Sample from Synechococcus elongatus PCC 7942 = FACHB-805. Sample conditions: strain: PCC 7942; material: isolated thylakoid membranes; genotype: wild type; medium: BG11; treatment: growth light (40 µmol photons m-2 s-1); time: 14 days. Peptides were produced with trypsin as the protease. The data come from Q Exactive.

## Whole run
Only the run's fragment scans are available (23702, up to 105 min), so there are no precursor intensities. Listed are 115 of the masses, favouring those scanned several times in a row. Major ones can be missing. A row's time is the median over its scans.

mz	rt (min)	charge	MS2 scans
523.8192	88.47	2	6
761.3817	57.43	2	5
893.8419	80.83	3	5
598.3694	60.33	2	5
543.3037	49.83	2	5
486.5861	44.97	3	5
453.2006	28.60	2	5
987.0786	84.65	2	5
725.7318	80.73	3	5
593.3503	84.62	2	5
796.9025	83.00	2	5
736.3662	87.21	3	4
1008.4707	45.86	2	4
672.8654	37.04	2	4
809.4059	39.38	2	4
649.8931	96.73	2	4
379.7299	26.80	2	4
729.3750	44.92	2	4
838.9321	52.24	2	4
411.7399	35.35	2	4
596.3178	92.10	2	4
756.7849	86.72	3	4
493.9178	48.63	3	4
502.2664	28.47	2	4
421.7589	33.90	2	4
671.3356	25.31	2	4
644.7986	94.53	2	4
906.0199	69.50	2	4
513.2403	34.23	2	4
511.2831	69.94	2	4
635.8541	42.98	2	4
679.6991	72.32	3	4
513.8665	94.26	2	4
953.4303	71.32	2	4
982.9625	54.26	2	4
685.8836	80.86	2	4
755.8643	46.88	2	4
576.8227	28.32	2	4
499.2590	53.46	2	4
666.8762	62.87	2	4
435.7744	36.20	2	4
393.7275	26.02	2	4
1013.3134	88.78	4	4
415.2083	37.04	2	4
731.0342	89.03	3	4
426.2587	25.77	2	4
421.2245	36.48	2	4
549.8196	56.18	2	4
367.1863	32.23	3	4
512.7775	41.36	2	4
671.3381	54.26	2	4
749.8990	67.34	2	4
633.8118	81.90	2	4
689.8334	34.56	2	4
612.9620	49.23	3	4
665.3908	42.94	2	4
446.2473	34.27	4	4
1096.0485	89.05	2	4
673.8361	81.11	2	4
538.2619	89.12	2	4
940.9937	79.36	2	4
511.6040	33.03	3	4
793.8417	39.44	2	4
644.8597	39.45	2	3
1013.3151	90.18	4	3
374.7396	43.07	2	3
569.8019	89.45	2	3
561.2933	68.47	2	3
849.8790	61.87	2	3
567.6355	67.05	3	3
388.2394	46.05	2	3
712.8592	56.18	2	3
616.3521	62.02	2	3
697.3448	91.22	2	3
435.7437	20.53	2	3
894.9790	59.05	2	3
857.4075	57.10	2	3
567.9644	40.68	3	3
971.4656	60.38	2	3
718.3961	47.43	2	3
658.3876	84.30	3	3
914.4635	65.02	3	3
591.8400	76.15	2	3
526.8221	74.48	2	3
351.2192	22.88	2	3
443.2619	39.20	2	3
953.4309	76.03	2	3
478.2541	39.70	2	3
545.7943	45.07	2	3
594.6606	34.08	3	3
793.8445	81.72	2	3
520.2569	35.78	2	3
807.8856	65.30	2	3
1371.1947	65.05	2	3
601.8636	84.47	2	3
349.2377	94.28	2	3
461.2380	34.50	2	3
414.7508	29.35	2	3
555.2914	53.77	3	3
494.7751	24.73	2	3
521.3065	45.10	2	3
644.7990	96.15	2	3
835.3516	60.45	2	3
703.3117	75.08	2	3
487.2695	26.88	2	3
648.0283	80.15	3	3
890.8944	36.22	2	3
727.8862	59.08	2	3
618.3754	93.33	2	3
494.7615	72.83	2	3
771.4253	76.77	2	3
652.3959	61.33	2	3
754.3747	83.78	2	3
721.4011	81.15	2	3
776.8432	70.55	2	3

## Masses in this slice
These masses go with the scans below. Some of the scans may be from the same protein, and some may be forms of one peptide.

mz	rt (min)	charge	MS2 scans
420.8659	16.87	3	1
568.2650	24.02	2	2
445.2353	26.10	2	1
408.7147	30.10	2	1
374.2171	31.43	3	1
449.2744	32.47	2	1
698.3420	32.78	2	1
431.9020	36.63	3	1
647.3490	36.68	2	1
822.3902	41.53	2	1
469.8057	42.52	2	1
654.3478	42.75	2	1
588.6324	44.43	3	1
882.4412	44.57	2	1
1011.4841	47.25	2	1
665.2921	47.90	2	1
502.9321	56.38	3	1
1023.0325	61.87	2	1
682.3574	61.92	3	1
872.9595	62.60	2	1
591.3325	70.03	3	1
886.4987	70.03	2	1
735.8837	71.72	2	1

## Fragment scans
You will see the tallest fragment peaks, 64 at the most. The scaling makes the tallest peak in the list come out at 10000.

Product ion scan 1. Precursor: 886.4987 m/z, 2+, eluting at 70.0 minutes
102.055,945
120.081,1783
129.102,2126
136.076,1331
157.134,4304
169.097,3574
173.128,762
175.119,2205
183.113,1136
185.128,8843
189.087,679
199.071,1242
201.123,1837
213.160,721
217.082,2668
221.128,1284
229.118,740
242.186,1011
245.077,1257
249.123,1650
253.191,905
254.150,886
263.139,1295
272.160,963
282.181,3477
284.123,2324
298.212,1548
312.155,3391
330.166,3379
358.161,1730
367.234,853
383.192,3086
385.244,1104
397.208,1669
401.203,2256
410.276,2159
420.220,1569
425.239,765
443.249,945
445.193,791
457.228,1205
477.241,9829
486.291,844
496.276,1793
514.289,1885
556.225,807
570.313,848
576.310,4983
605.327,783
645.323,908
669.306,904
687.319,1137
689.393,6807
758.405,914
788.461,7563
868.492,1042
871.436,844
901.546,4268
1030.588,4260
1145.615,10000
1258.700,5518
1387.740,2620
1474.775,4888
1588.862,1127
Interpretation: LALSEIDEIVLVGGSTR, near certain
From: Chaperone protein dnaK2 (dnaK2, P50021)
What each peak is: y1 175.12; y4 420.22; y5 477.24; y6 576.31; y7 689.39; y8 788.46; y9 901.55; y10 1030.59; y11 1145.62; y12 1258.70; y13 1387.74; y14 1474.78; b2 185.13; b3 298.21; b4 385.24; b5 514.29; b8 871.44; b4-18 367.23; b5-18 496.28; a2 157.13; a5 486.29; int(LS-28) 173.13; int(LS-18) 183.11; int(ST) 189.09; int(SE-18) 199.07; int(LS) 201.12; int(IV) 213.16; int(SE) 217.08; int(ID) 229.12; int(DE) 245.08; int(ALS-18) 254.15; int(ALS) 272.16; int(LSE-18) 312.16; int(LSE) 330.17; int(EID) 358.16; int(ALSE) 401.20; int(LSEI) 443.25; int(SEID) 445.19; int(DEIV) 457.23; Imm-E 102.06

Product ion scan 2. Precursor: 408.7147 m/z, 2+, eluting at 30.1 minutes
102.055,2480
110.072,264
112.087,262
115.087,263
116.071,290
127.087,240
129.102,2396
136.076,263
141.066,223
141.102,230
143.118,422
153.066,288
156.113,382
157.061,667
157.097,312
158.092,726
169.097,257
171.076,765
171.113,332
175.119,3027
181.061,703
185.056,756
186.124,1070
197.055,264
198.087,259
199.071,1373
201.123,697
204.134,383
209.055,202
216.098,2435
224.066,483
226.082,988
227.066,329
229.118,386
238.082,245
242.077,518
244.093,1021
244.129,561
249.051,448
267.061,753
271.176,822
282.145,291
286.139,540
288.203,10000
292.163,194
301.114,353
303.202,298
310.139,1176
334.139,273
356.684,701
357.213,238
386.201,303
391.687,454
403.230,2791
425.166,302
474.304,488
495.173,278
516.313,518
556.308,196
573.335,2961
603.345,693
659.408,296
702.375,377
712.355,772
Interpretation: NEGIDLR, near certain
From: Chaperone protein dnaK2 (dnaK2, P50021)
What each peak is: y1 175.12; y2 288.20; y3 403.23; y4 516.31; y5 573.34; y6 702.38; b2 244.09; b3 301.11; y1-17 158.09; y2-17 271.18; y3-17 386.20; y5-17 556.31; b2-18 226.08; b2-17 227.07; a2 216.10; int(GI-28) 143.12; int(GI) 171.11; int(ID-28) 201.12; int(ID) 229.12; int(GID) 286.14; Imm-E 102.06; Imm-R-17 112.09

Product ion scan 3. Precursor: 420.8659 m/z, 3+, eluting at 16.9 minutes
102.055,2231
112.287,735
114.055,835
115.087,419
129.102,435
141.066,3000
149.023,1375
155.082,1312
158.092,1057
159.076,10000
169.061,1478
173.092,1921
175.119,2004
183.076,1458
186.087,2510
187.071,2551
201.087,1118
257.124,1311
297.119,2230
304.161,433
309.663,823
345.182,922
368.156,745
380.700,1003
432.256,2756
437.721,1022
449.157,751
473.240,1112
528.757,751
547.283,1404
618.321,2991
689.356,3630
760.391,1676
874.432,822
Interpretation: DAEANAAADKER, near certain
From: Chaperone protein dnaK2 (dnaK2, P50021)
What each peak is: y1 175.12; y2 304.16; y3 432.26; y4 547.28; y5 618.32; y5^2 309.66; y6 689.36; y6^2 345.18; y7 760.39; y7^2 380.70; y8 874.43; y8^2 437.72; y9^2 473.24; b2 187.07; y1-17 158.09; y10-18^2 528.76; b2-18 169.06; a2 159.08; int(AE-28) 173.09; int(AE-18) 183.08; int(AN) 186.09; int(AE) 201.09; int(ANA) 257.12; Imm-E 102.06

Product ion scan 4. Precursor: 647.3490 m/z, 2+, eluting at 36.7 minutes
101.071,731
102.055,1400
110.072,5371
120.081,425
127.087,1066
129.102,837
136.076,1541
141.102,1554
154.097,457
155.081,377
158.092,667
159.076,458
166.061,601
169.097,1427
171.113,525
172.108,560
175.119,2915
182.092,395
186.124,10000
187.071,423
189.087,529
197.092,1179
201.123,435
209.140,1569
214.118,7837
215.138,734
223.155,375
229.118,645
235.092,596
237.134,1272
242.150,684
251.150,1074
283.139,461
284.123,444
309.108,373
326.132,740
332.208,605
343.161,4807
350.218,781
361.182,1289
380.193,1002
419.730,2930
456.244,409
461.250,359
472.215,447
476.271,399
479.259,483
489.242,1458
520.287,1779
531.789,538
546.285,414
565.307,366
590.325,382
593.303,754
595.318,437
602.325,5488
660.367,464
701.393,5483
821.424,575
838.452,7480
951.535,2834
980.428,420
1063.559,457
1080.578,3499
Interpretation: NVEIHVLQGER, near certain
From: Chaperone protein dnaK2 (dnaK2, P50021)
What each peak is: y1 175.12; y3 361.18; y4 489.24; y5 602.33; y6 701.39; y7 838.45; y7^2 419.73; y8 951.54; y8^2 476.27; y9 1080.58; y10^2 590.33; b2 214.12; b3 343.16; b4 456.24; b5 593.30; y1-17 158.09; y4-17 472.22; y7-17 821.42; y9-17 1063.56; y9-18^2 531.79; b2-17 197.09; b3-17 326.13; a2 186.12; a5 565.31; int(GE-28) 159.08; int(GE) 187.07; int(VE-28) 201.12; int(HV-28) 209.14; int(IH-28) 223.16; int(VE) 229.12; int(HV) 237.13; int(LQ) 242.15; int(IH) 251.15; int(IHV) 350.22; int(EIH) 380.19; int(VEIH) 479.26; Imm-Q 101.07; Imm-E 102.06; Imm-H 110.07

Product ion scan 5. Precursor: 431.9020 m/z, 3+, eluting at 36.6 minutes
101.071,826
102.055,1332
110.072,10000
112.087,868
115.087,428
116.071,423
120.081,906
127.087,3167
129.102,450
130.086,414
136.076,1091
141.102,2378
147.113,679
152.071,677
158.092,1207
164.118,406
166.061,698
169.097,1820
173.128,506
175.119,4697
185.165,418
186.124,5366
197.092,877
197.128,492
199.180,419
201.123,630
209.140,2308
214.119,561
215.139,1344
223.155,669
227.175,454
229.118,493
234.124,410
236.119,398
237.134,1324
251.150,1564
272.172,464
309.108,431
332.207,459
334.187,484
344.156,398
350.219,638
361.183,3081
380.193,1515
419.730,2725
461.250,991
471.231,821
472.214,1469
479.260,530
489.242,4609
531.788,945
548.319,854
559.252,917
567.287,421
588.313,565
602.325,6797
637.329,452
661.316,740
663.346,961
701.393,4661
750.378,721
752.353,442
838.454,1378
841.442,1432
The same neutral mass as scan 4, at another charge and at about the same time. The peaks in common include scan 4's b2, y1, y3, y4, y5, y6, y7 and y7^2.
Interpretation: NVEIHVLQGER, near certain
From: Chaperone protein dnaK2 (dnaK2, P50021)
What each peak is: y1 175.12; y3 361.18; y4 489.24; y5 602.33; y6 701.39; y7 838.45; y7^2 419.73; b2 214.12; y1-17 158.09; y3-17 344.16; y4-18 471.23; y4-17 472.21; y4-18^2 236.12; y9-18^2 531.79; b2-17 197.09; a2 186.12; int(VE-28) 201.12; int(HV-28) 209.14; int(IH-28) 223.16; int(VE) 229.12; int(HV) 237.13; int(IH) 251.15; int(IHV) 350.22; int(EIH) 380.19; int(VEIH) 479.26; Imm-Q 101.07; Imm-E 102.06; Imm-H 110.07; Imm-R-17 112.09

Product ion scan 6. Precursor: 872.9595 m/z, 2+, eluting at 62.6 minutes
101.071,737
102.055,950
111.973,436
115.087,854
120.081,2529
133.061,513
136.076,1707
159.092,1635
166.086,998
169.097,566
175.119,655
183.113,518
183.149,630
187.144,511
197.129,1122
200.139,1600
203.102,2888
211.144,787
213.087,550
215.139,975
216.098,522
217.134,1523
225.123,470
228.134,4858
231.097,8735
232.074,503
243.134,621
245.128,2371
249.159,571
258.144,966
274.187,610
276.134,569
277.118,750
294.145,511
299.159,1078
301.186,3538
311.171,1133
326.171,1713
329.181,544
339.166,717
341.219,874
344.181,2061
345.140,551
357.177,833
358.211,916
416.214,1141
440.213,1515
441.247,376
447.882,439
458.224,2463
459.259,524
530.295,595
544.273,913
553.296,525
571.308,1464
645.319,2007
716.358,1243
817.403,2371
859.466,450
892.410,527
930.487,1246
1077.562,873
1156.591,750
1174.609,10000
Interpretation: TEINLPFITATQDGPK, near certain
From: Chaperone protein dnaK2 (dnaK2, P50021)
What each peak is: y3 301.19; y4 416.21; y5 544.27; y6 645.32; y7 716.36; y8 817.40; y9 930.49; y10 1077.56; y11 1174.61; b2 231.10; b3 344.18; b4 458.22; b5 571.31; y11-18 1156.59; b2-18 213.09; b3-18 326.17; b4-18 440.21; b5-18 553.30; a2 203.10; int(LP-28) 183.15; int(IT-28) 187.14; int(IT-18) 197.13; int(IN-28) 200.14; int(LP) 211.14; int(IT) 215.14; int(PF-28) 217.13; int(EI-18) 225.12; int(IN) 228.13; int(EI) 243.13; int(PF) 245.13; int(EIN-18) 339.17; int(INL) 341.22; int(TQD) 345.14; int(EIN) 357.18; int(LPF) 358.21; int(PFIT) 459.26; int(PFITA) 530.30; Imm-Q 101.07; Imm-E 102.06; Imm-F 120.08

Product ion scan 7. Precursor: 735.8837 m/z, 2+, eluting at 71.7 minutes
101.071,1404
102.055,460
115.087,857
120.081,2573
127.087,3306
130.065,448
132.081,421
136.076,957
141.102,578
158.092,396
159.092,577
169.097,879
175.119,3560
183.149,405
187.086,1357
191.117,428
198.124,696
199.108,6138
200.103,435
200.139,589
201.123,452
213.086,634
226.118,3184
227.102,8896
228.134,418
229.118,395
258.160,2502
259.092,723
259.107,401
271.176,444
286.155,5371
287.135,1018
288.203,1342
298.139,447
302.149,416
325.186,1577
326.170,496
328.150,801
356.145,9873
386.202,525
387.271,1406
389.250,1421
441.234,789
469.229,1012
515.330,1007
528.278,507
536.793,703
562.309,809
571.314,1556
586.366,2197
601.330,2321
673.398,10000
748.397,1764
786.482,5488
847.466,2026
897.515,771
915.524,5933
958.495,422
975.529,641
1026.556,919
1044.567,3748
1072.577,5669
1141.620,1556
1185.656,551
Interpretation: (pyro)-QFAPEEISAQVLR, near certain
From: Chaperone protein dnaK2 (dnaK2, P50021)
What each peak is: y1 175.12; y2 288.20; y3 387.27; y4 515.33; y5 586.37; y6 673.40; y7 786.48; y8 915.52; y9 1044.57; y10 1141.62; y10^2 571.31; b2 259.11; y1-17 158.09; y2-17 271.18; y8-18 897.52; y9-18 1026.56; y10-18^2 562.31; a3 302.15; int(SAQ) 287.14; int(APE) 298.14; int(PEE) 356.15; int(SAQV) 386.20; int(PEEI) 469.23; Imm-Q 101.07; Imm-E 102.06; Imm-F 120.08

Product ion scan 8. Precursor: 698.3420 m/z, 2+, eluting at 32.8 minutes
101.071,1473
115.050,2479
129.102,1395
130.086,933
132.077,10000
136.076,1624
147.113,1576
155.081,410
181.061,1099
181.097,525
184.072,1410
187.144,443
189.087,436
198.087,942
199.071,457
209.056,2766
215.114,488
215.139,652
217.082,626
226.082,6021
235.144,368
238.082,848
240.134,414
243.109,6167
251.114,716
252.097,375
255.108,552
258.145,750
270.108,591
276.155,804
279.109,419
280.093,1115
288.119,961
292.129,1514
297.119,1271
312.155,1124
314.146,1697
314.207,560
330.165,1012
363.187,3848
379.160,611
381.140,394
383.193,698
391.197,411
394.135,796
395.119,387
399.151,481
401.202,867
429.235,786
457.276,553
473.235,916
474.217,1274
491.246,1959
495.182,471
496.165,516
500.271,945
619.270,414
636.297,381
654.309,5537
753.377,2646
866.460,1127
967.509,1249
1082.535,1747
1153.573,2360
Interpretation: NQADTLVYQSEK, near certain
From: Chaperone protein dnaK2 (dnaK2, P50021)
What each peak is: y1 147.11; y2 276.16; y3 363.19; y4 491.25; y5 654.31; y6 753.38; y7 866.46; y8 967.51; y9 1082.54; y10 1153.57; b2 243.11; b3 314.15; y1-18 129.10; y1-17 130.09; y2-18 258.15; y4-18 473.24; y4-17 474.22; y5-18 636.30; b2-17 226.08; b3-17 297.12; a2 215.11; int(TL-28) 187.14; int(DT-28) 189.09; int(DT-18) 199.07; int(TL) 215.14; int(DT) 217.08; int(ADT-18) 270.11; int(ADT) 288.12; int(YQ) 292.13; int(DTL-18) 312.16; int(TLV) 314.21; int(DTL) 330.17; int(YQS) 379.16; int(VYQ) 391.20; int(ADTL) 401.20; int(DTLV) 429.24; Imm-Q 101.07; Imm-Y 136.08

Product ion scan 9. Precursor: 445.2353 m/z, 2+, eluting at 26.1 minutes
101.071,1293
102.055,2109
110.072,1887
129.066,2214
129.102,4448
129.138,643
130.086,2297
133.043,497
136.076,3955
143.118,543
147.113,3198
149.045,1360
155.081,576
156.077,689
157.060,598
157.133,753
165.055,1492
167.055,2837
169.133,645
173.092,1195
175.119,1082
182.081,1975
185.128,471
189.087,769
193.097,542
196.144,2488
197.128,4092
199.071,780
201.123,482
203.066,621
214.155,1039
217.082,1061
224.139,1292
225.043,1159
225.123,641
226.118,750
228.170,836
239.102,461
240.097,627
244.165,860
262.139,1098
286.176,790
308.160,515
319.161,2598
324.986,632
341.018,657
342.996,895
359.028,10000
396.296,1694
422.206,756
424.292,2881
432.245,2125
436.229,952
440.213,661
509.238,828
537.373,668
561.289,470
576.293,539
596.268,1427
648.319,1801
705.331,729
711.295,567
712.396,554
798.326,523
Interpretation: QLSELGDK, near certain
From: Chaperone protein dnaK2 (dnaK2, P50021)
What each peak is: y1 147.11; y2 262.14; y3 319.16; y4 432.25; y5 561.29; y6 648.32; y1-18 129.10; y1-17 130.09; b2-18 224.14; b2-17 225.12; b4-18 440.21; a1 101.07; a2 214.16; precursor-18^2 436.23; Imm-E 102.06

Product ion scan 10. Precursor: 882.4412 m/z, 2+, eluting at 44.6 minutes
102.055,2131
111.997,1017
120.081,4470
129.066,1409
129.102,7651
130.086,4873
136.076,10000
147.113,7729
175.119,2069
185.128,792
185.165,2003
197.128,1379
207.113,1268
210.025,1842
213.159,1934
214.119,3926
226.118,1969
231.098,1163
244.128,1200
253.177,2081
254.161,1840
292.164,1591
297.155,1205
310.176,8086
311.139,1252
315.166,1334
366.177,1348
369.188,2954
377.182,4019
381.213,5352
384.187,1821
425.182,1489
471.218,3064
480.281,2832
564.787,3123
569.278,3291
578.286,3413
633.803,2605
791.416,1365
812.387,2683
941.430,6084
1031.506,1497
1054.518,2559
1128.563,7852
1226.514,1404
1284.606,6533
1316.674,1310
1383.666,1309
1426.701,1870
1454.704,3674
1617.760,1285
Interpretation: RPDEVTNELTEVAYK, near certain
From: Chaperone protein dnaK2 (dnaK2, P50021)
What each peak is: y1 147.11; y2 310.18; y3 381.21; y4 480.28; b2 254.16; b3 369.19; b7 812.39; b8 941.43; b8^2 471.22; b9 1054.52; b10^2 578.29; b11 1284.61; b12 1383.67; b13 1454.70; b14 1617.76; y1-18 129.10; y1-17 130.09; y2-18 292.16; b10-18^2 569.28; b11-18^2 633.80; int(TE) 231.10; int(VTN-18) 297.16; int(VTN) 315.17; Imm-E 102.06; Imm-Y 136.08

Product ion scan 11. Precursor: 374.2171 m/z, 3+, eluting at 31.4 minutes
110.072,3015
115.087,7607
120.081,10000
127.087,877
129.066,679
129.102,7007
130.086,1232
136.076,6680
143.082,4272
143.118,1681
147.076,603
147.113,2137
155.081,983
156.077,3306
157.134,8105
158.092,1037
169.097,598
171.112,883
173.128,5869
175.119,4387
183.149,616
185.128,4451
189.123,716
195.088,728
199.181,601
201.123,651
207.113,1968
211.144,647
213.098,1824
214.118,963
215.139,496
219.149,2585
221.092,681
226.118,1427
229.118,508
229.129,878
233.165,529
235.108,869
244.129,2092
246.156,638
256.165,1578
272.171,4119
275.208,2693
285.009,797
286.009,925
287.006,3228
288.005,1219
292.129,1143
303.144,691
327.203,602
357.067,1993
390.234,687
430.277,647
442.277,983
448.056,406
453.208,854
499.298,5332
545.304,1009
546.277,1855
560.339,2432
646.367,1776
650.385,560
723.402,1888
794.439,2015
Interpretation: AAALAYGLDKK, near certain
From: Chaperone protein dnaK2 (dnaK2, P50021)
What each peak is: y1 147.11; y2 275.21; y3 390.23; y5 560.34; y6 723.40; y7 794.44; b2 143.08; b3 214.12; b4 327.20; y1-18 129.10; y1-17 130.09; a2 115.09; int(AAL) 256.17; int(AYG) 292.13; Imm-Y 136.08

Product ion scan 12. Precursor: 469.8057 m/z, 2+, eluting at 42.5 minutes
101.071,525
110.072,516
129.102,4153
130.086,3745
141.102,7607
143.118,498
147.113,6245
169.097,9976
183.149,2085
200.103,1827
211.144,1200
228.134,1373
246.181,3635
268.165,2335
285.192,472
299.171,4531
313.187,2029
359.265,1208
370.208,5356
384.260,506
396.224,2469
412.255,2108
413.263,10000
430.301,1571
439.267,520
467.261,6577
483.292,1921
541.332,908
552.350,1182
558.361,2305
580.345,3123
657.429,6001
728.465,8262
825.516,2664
Interpretation: IPAVQAIVK, near certain
From: Chaperone protein dnaK2 (dnaK2, P50021)
What each peak is: y1 147.11; y2 246.18; y3 359.27; y4 430.30; y5 558.36; y6 657.43; y7 728.47; y8 825.52; y8^2 413.26; b2 211.14; b6 580.35; y1-18 129.10; y1-17 130.09; y5-17 541.33; a2 183.15; a6 552.35; int(PA-28) 141.10; int(PA) 169.10; int(QA) 200.10; int(VQ) 228.13; int(PAV) 268.17; int(AVQ) 299.17; int(QAI) 313.19; int(AVQA) 370.21; int(PAVQ) 396.22; int(VQAI) 412.26; int(PAVQA) 467.26; Imm-Q 101.07

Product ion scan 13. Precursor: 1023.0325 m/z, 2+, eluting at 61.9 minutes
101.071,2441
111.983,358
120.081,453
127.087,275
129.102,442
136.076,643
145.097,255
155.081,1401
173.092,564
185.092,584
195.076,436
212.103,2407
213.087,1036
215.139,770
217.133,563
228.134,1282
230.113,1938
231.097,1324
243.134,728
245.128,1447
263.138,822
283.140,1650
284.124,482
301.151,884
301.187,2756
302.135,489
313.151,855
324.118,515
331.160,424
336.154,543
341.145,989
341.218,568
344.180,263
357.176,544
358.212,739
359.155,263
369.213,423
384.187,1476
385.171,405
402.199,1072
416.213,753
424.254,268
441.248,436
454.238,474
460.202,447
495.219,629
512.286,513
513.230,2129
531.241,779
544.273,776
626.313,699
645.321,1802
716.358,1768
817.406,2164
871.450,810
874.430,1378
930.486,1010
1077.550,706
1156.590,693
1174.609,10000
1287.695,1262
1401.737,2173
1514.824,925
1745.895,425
Compared with scan 6, the neutral mass is about 300.15 Da heavier. The peaks in common include scan 6's y4, y5, y6, y7, y8, y9, y10 and y11. Shifted by that mass: scan 6's b2 to 531.24 (b5 here), b5 to 871.45 (b8 here).
Interpretation: ATQTEINLPFITATQDGPK, near certain
From: Chaperone protein dnaK2 (dnaK2, P50021)
What each peak is: y3 301.19; y4 416.21; y5 544.27; y6 645.32; y7 716.36; y8 817.41; y9 930.49; y10 1077.55; y11 1174.61; y12 1287.70; y13 1401.74; y14 1514.82; b2 173.09; b3 301.15; b4 402.20; b5 531.24; b8 871.45; y1-18 129.10; y11-18 1156.59; b2-18 155.08; b3-18 283.14; b3-17 284.12; b4-18 384.19; b4-17 385.17; b5-18 513.23; b6-18 626.31; a2 145.10; int(TQ-18) 212.10; int(TE-18) 213.09; int(IT) 215.14; int(PF-28) 217.13; int(IN) 228.13; int(TQ) 230.11; int(TE) 231.10; int(EI) 243.13; int(PF) 245.13; int(TQT-18) 313.15; int(TQT) 331.16; int(QTE-18) 341.15; int(INL) 341.22; int(TEI) 344.18; int(EIN) 357.18; int(LPF) 358.21; int(QTE) 359.16; int(TQTE) 460.20; Imm-Q 101.07; Imm-F 120.08

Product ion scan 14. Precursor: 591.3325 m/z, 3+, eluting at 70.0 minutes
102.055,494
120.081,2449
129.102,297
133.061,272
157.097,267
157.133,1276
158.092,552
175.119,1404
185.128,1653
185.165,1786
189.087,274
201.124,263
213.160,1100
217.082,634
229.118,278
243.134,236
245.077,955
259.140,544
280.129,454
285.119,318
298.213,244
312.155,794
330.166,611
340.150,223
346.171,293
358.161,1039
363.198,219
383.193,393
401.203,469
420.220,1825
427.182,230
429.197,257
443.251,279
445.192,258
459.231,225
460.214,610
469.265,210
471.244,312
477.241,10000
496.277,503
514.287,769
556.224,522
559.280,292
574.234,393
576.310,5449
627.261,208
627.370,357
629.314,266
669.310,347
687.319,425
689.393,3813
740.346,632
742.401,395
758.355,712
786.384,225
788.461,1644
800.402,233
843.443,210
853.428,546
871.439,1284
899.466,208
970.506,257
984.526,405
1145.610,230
Same neutral mass as scan 1, in a different charge state and at about the same time. The peaks in common include that scan's b8, y1, y4, y5, y6, y7, y8 and y11.
Interpretation: LALSEIDEIVLVGGSTR, near certain
From: Chaperone protein dnaK2 (dnaK2, P50021)
What each peak is: y1 175.12; y3 363.20; y4 420.22; y5 477.24; y6 576.31; y7 689.39; y8 788.46; y11 1145.61; b2 185.13; b3 298.21; b5 514.29; b6 627.37; b7 742.40; b8 871.44; b9 984.53; y1-17 158.09; y2-17 259.14; y3-17 346.17; y5-18 459.23; y5-17 460.21; y6-17 559.28; b5-18 496.28; b8-18 853.43; a2 157.13; a8 843.44; int(VG-28) 129.10; int(VG) 157.10; int(IV-28) 185.17; int(ST) 189.09; int(LS) 201.12; int(IV) 213.16; int(SE) 217.08; int(ID) 229.12; int(EI) 243.13; int(DE) 245.08; int(LSE-18) 312.16; int(LSE) 330.17; int(EID-18) 340.15; int(EID) 358.16; int(ALSE) 401.20; int(LSEI) 443.25; int(SEID) 445.19; int(IDEI) 471.24; Imm-E 102.06

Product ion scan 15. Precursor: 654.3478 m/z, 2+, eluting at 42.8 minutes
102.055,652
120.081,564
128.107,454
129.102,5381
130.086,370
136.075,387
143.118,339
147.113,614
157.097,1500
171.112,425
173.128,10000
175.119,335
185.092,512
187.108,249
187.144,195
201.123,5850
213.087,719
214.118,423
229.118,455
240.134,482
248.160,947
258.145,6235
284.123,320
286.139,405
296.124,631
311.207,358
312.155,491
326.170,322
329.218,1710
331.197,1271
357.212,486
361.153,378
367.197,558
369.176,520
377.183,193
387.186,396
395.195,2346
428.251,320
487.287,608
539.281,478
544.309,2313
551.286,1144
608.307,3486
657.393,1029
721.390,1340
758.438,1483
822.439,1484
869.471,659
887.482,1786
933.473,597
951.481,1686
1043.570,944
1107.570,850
Interpretation: SLGVETLGGVM(ox)TK, near certain
From: Chaperone protein dnaK2 (dnaK2, P50021)
What each peak is: y1 147.11; y2 248.16; y3 395.20; y5 551.29; y6 608.31; y7 721.39; y8 822.44; y9 951.48; y11 1107.57; b2 201.12; b3 258.15; b4 357.21; y1-18 129.10; y1-17 130.09; y3-64 331.20; y3-18 377.18; y5-64 487.29; y6-64 544.31; y7-64 657.39; y8-64 758.44; y9-64 887.48; y9-18 933.47; y11-64 1043.57; b3-18 240.13; a2 173.13; a4 329.22; int(LG-28) 143.12; int(GV) 157.10; int(LG) 171.11; int(GGV) 214.12; int(VE) 229.12; int(GVE) 286.14; int(GGVM(ox)) 361.15; int(GVET) 387.19; Imm-E 102.06

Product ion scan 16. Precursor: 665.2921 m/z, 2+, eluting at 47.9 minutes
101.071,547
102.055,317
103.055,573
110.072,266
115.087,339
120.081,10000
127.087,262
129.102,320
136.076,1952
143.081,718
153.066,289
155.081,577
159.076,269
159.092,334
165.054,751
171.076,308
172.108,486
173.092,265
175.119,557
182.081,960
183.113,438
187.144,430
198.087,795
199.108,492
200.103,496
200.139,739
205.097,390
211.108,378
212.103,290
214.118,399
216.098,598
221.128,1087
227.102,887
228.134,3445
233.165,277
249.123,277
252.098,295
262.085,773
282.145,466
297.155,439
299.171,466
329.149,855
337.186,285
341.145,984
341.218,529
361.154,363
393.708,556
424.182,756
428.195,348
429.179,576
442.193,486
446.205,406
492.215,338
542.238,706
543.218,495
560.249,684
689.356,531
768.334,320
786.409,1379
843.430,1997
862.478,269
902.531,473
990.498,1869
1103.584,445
Interpretation: QAVM(ox)NPENTFY, near certain
From: Chaperone protein dnaK2 (dnaK2, P50021)
What each peak is: y1 182.08; y2 329.15; b2 200.10; b3 299.17; b4 446.21; b5 560.25; b3-17 282.15; b4-18 428.20; b4-17 429.18; b5-18 542.24; b5-17 543.22; b7-18 768.33; a1 101.07; a2 172.11; int(NPE) 341.15; int(VM(ox)N) 361.15; int(PENT) 442.19; Imm-E 102.06; Imm-F 120.08; Imm-Y 136.08

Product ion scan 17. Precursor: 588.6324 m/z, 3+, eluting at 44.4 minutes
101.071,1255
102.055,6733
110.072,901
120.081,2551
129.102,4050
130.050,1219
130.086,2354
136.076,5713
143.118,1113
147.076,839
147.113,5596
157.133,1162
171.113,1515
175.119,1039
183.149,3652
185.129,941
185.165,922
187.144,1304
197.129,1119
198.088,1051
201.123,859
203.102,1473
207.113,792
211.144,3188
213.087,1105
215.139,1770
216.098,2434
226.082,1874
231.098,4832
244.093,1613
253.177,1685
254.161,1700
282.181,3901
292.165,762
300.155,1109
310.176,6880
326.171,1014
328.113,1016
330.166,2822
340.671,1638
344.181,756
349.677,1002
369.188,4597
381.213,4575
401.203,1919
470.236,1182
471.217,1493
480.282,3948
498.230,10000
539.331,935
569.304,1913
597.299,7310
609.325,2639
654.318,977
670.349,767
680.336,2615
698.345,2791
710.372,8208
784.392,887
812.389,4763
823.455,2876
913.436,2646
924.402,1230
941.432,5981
Same neutral mass as scan 10, at another charge and at about the same time. The peaks in common include that scan's b3, b7, b8, b8^2, y1, y2, y3 and y4.
Interpretation: RPDEVTNELTEVAYK, near certain
From: Chaperone protein dnaK2 (dnaK2, P50021)
What each peak is: y1 147.11; y2 310.18; y3 381.21; y4 480.28; y5 609.33; y6 710.37; y7 823.46; b2 254.16; b3 369.19; b4 498.23; b5 597.30; b6 698.35; b6^2 349.68; b7 812.39; b8 941.43; b8^2 471.22; y1-18 129.10; y1-17 130.09; y2-18 292.17; y2-17^2 147.08; b6-18 680.34; b6-18^2 340.67; b8-17 924.40; a4 470.24; a5 569.30; a6 670.35; a7 784.39; a8 913.44; int(VA-28) 143.12; int(VA) 171.11; int(LT-28) 187.14; int(LT-18) 197.13; int(TN-18) 198.09; int(VT) 201.12; int(TE-28) 203.10; int(PD) 213.09; int(LT) 215.14; int(TN) 216.10; int(NE-18) 226.08; int(TE) 231.10; int(NE) 244.09; int(EVA) 300.16; int(ELT-18) 326.17; int(EVT) 330.17; int(ELT) 344.18; int(TEVA) 401.20; Imm-E 102.06; Imm-Y 136.08

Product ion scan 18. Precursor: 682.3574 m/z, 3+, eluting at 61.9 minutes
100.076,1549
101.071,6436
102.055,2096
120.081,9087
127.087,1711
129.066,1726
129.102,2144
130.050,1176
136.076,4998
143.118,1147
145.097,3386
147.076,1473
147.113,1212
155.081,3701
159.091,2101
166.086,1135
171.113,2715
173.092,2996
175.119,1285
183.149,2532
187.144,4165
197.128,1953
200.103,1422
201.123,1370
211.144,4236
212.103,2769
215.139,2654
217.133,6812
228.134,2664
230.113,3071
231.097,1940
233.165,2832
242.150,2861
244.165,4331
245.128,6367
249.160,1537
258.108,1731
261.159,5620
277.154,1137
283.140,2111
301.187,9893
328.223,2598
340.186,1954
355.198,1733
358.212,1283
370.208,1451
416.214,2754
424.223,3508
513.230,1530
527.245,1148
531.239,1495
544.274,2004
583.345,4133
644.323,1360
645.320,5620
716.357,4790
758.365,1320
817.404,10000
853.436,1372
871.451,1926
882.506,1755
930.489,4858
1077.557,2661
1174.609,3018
The same neutral mass as scan 13, at another charge and at about the same time. Shared peaks include that scan's y4, y5, y6, y7, y8, y9, y10 and y11.
Interpretation: ATQTEINLPFITATQDGPK, near certain
From: Chaperone protein dnaK2 (dnaK2, P50021)
What each peak is: y1 147.11; y2 244.17; y3 301.19; y4 416.21; y5 544.27; y6 645.32; y7 716.36; y8 817.40; y9 930.49; y10 1077.56; y11 1174.61; b2 173.09; b5 531.24; b6 644.32; b7 758.37; b8 871.45; y1-18 129.10; y5-17 527.25; b2-18 155.08; b3-18 283.14; b5-18 513.23; b8-18 853.44; a2 145.10; int(LP-28) 183.15; int(IT-28) 187.14; int(IT-18) 197.13; int(LP) 211.14; int(TQ-18) 212.10; int(IT) 215.14; int(PF-28) 217.13; int(IN) 228.13; int(TQ) 230.11; int(TE) 231.10; int(FI-28) 233.17; int(PF) 245.13; int(FI) 261.16; int(LPF) 358.21; Imm-Q 101.07; Imm-E 102.06; Imm-F 120.08

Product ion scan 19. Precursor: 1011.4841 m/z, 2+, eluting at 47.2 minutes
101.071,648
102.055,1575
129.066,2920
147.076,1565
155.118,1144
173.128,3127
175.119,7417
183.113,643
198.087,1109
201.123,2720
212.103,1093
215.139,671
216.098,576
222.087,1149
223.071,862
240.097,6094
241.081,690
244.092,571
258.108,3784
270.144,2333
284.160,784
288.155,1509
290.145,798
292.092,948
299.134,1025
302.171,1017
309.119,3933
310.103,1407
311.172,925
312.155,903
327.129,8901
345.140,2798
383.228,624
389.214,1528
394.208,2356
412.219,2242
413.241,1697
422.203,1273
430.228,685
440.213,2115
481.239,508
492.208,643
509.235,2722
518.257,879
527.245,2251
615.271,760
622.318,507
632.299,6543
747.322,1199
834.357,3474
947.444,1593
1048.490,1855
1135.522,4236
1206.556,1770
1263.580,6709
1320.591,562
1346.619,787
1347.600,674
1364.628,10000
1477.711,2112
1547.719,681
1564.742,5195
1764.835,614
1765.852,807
Interpretation: EQSISITGASTLSDNEVDR, near certain
From: Chaperone protein dnaK2 (dnaK2, P50021)
What each peak is: y1 175.12; y2 290.15; y3 389.21; y4 518.26; y5 632.30; y6 747.32; y7 834.36; y8 947.44; y9 1048.49; y10 1135.52; y11 1206.56; y12 1263.58; y13 1364.63; y14 1477.71; y15 1564.74; b2 258.11; b3 345.14; y5-17 615.27; y13-18 1346.62; y13-17 1347.60; y15-17 1547.72; b2-18 240.10; b2-17 241.08; b3-18 327.13; b4-18 440.21; b5-18 527.25; a1 102.06; int(GA) 129.07; int(SI-28) 173.13; int(SI-18) 183.11; int(QS-18) 198.09; int(SI) 201.12; int(IT) 215.14; int(QS) 216.10; int(NE) 244.09; int(SIS-18) 270.14; int(SIT-18) 284.16; int(SIS) 288.16; int(SIT) 302.17; Imm-Q 101.07

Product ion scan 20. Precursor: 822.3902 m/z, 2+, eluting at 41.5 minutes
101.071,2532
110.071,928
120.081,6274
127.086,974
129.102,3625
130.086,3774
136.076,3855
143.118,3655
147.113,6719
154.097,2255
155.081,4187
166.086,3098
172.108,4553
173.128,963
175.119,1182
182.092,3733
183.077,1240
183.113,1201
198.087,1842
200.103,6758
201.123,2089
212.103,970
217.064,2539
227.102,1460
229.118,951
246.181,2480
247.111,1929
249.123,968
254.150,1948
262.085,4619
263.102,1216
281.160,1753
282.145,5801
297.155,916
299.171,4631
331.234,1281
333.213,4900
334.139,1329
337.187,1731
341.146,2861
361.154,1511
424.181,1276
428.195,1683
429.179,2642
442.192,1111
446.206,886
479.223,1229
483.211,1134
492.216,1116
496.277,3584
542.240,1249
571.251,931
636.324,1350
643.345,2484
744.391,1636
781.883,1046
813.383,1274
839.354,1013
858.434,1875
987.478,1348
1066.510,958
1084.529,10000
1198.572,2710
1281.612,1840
Compared with scan 16, this peptide measures about 314.20 Da heavier. Recurring here: scan 16's b2, b3 and b4. Shifted by that mass: that scan's y1 to 496.28 (y4 here), y2 to 643.35 (y5 here).
Interpretation: QAVM(ox)NPENTFYSVK, near certain
From: Chaperone protein dnaK2 (dnaK2, P50021)
What each peak is: y1 147.11; y2 246.18; y3 333.21; y4 496.28; y5 643.35; y6 744.39; y7 858.43; y8 987.48; y9 1084.53; y10 1198.57; b2 200.10; b3 299.17; b4 446.21; y1-18 129.10; y1-17 130.09; y9-18 1066.51; y11-64 1281.61; b2-18 182.09; b2-17 183.08; b3-18 281.16; b3-17 282.15; b4-18 428.20; b4-17 429.18; b5-18 542.24; a1 101.07; a2 172.11; precursor-18^2 813.38; int(NP) 212.10; int(PE) 227.10; int(VM(ox)) 247.11; int(TF) 249.12; int(M(ox)N) 262.09; int(NPE) 341.15; int(VM(ox)N) 361.15; int(PENT) 442.19; Imm-F 120.08; Imm-Y 136.08

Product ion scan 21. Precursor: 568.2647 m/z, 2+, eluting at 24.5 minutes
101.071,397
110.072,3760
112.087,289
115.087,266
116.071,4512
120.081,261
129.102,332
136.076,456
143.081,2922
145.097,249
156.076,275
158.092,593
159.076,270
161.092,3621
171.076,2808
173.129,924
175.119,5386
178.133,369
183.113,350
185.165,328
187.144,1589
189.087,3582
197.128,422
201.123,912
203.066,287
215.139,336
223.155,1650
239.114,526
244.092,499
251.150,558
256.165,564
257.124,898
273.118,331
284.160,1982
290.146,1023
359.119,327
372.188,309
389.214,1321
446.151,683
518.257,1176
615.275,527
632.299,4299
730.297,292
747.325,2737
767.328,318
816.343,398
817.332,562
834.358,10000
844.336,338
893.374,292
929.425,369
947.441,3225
Relative to scan 19, the neutral mass is about 886.44 Da lighter. Recurring here: that scan's y1, y2, y3, y4, y5, y7 and y8.
Interpretation: STLSDNEVDR, near certain
From: Chaperone protein dnaK2 (dnaK2, P50021)
What each peak is: y1 175.12; y2 290.15; y3 389.21; y4 518.26; y5 632.30; y7 834.36; y8 947.44; b2 189.09; y1-17 158.09; y2-17 273.12; y3-17 372.19; y5-17 615.28; y7-18 816.34; y7-17 817.33; y8-18 929.43; b2-18 171.08; b3-18 284.16; a2 161.09; int(LS-28) 173.13; int(LS-18) 183.11; int(TL-28) 187.14; int(TL-18) 197.13; int(LS) 201.12; int(SD) 203.07; int(TL) 215.14; int(NE) 244.09; int(DNE) 359.12; int(SDNE) 446.15; Imm-R-17 112.09

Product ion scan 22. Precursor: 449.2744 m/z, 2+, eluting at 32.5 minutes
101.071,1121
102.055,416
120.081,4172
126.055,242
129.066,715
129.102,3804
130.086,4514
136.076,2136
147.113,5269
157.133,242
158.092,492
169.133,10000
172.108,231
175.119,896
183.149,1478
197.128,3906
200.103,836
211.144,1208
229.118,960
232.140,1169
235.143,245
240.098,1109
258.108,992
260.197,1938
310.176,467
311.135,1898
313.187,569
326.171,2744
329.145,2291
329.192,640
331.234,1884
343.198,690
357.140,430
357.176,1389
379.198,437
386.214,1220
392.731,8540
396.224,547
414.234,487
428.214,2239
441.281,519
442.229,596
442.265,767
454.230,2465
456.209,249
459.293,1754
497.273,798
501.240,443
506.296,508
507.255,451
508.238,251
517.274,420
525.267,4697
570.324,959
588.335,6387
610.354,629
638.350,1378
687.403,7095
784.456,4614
Interpretation: IPVEQAIK, near certain
From: Chaperone protein dnaK2 (dnaK2, P50021)
What each peak is: y1 147.11; y2 260.20; y3 331.23; y4 459.29; y5 588.34; y6 687.40; y7 784.46; y7^2 392.73; b2 211.14; b6 638.35; y1-18 129.10; y1-17 130.09; y4-18 441.28; y4-17 442.27; y5-18 570.32; a2 183.15; a6 610.35; int(PV-28) 169.13; int(QA-28) 172.11; int(PV) 197.13; int(QA) 200.10; int(VE) 229.12; int(EQ-18) 240.10; int(EQ) 258.11; int(EQA-18) 311.14; int(QAI) 313.19; int(PVE) 326.17; int(EQA) 329.15; int(VEQ) 357.18; int(VEQA) 428.21; int(EQAI) 442.23; int(PVEQ) 454.23; int(PVEQA) 525.27; Imm-Q 101.07; Imm-E 102.06

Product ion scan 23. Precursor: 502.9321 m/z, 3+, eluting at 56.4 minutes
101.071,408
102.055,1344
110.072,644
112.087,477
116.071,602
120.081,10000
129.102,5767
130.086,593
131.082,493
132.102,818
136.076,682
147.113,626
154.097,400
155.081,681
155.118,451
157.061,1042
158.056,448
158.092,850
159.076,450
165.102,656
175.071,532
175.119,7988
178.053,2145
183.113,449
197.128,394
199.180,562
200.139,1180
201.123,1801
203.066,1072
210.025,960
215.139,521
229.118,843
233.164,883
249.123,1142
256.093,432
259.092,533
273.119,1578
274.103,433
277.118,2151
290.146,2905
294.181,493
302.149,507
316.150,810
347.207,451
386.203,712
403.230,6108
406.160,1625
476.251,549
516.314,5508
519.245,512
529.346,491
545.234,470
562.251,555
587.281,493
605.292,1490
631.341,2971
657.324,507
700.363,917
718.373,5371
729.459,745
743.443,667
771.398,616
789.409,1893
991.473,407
Interpretation: AKFEELASDLIDR, near certain
From: Chaperone protein dnaK2 (dnaK2, P50021)
What each peak is: y1 175.12; y2 290.15; y3 403.23; y4 516.31; y5 631.34; b2 200.14; b3 347.21; b4 476.25; b5 605.29; b6 718.37; b7 789.41; b9 991.47; y1-17 158.09; y2-17 273.12; y3-17 386.20; b2-17 183.11; b3-18^2 165.10; b5-18 587.28; b6-18 700.36; b7-18 771.40; int(AS-28) 131.08; int(AS) 159.08; int(SD-28) 175.07; int(DL-28) 201.12; int(SD) 203.07; int(DL) 229.12; int(FE-28) 249.12; int(ASD-18) 256.09; int(EE) 259.09; int(ASD) 274.10; int(FE) 277.12; int(SDL) 316.15; int(FEE) 406.16; int(FEEL) 519.25; Imm-E 102.06; Imm-R-17 112.09; Imm-F 120.08

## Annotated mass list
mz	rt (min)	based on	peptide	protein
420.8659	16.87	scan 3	DAEANAAADKER	dnaK2
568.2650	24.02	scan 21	STLSDNEVDR	dnaK2
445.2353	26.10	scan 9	QLSELGDK	dnaK2
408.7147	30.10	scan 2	NEGIDLR	dnaK2
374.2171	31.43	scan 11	AAALAYGLDKK	dnaK2
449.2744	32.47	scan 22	IPVEQAIK	dnaK2
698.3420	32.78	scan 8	NQADTLVYQSEK	dnaK2
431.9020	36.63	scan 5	NVEIHVLQGER	dnaK2
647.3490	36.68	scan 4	NVEIHVLQGER	dnaK2
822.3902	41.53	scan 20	QAVM(ox)NPENTFYSVK	dnaK2
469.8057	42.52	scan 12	IPAVQAIVK	dnaK2
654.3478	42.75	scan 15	SLGVETLGGVM(ox)TK	dnaK2
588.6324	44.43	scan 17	RPDEVTNELTEVAYK	dnaK2
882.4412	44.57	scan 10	RPDEVTNELTEVAYK	dnaK2
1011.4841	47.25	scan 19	EQSISITGASTLSDNEVDR	dnaK2
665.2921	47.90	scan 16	QAVM(ox)NPENTFY	dnaK2
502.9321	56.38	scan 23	AKFEELASDLIDR	dnaK2
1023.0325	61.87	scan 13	ATQTEINLPFITATQDGPK	dnaK2
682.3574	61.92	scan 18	ATQTEINLPFITATQDGPK	dnaK2
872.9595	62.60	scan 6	TEINLPFITATQDGPK	dnaK2
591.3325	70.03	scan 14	LALSEIDEIVLVGGSTR	dnaK2
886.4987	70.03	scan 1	LALSEIDEIVLVGGSTR	dnaK2
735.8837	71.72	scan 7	(pyro)-QFAPEEISAQVLR	dnaK2

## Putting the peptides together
- Scans 1, 2, 3, 4, 5, 6, 7, 8, 9, 10, 11, 12, 13, 14, 15, 16, 17, 18, 19, 20, 21, 22 and 23: 19 peptides of Chaperone protein dnaK2 (dnaK2, P50021). These scans cover residues 57-70, 76-90, 108-120, 173-183, 241-247, 270-288, 297-309, 312-319, 323-348, 392-404, 429-439, 490-508, 512-523 and 531-550 of its 634 residues.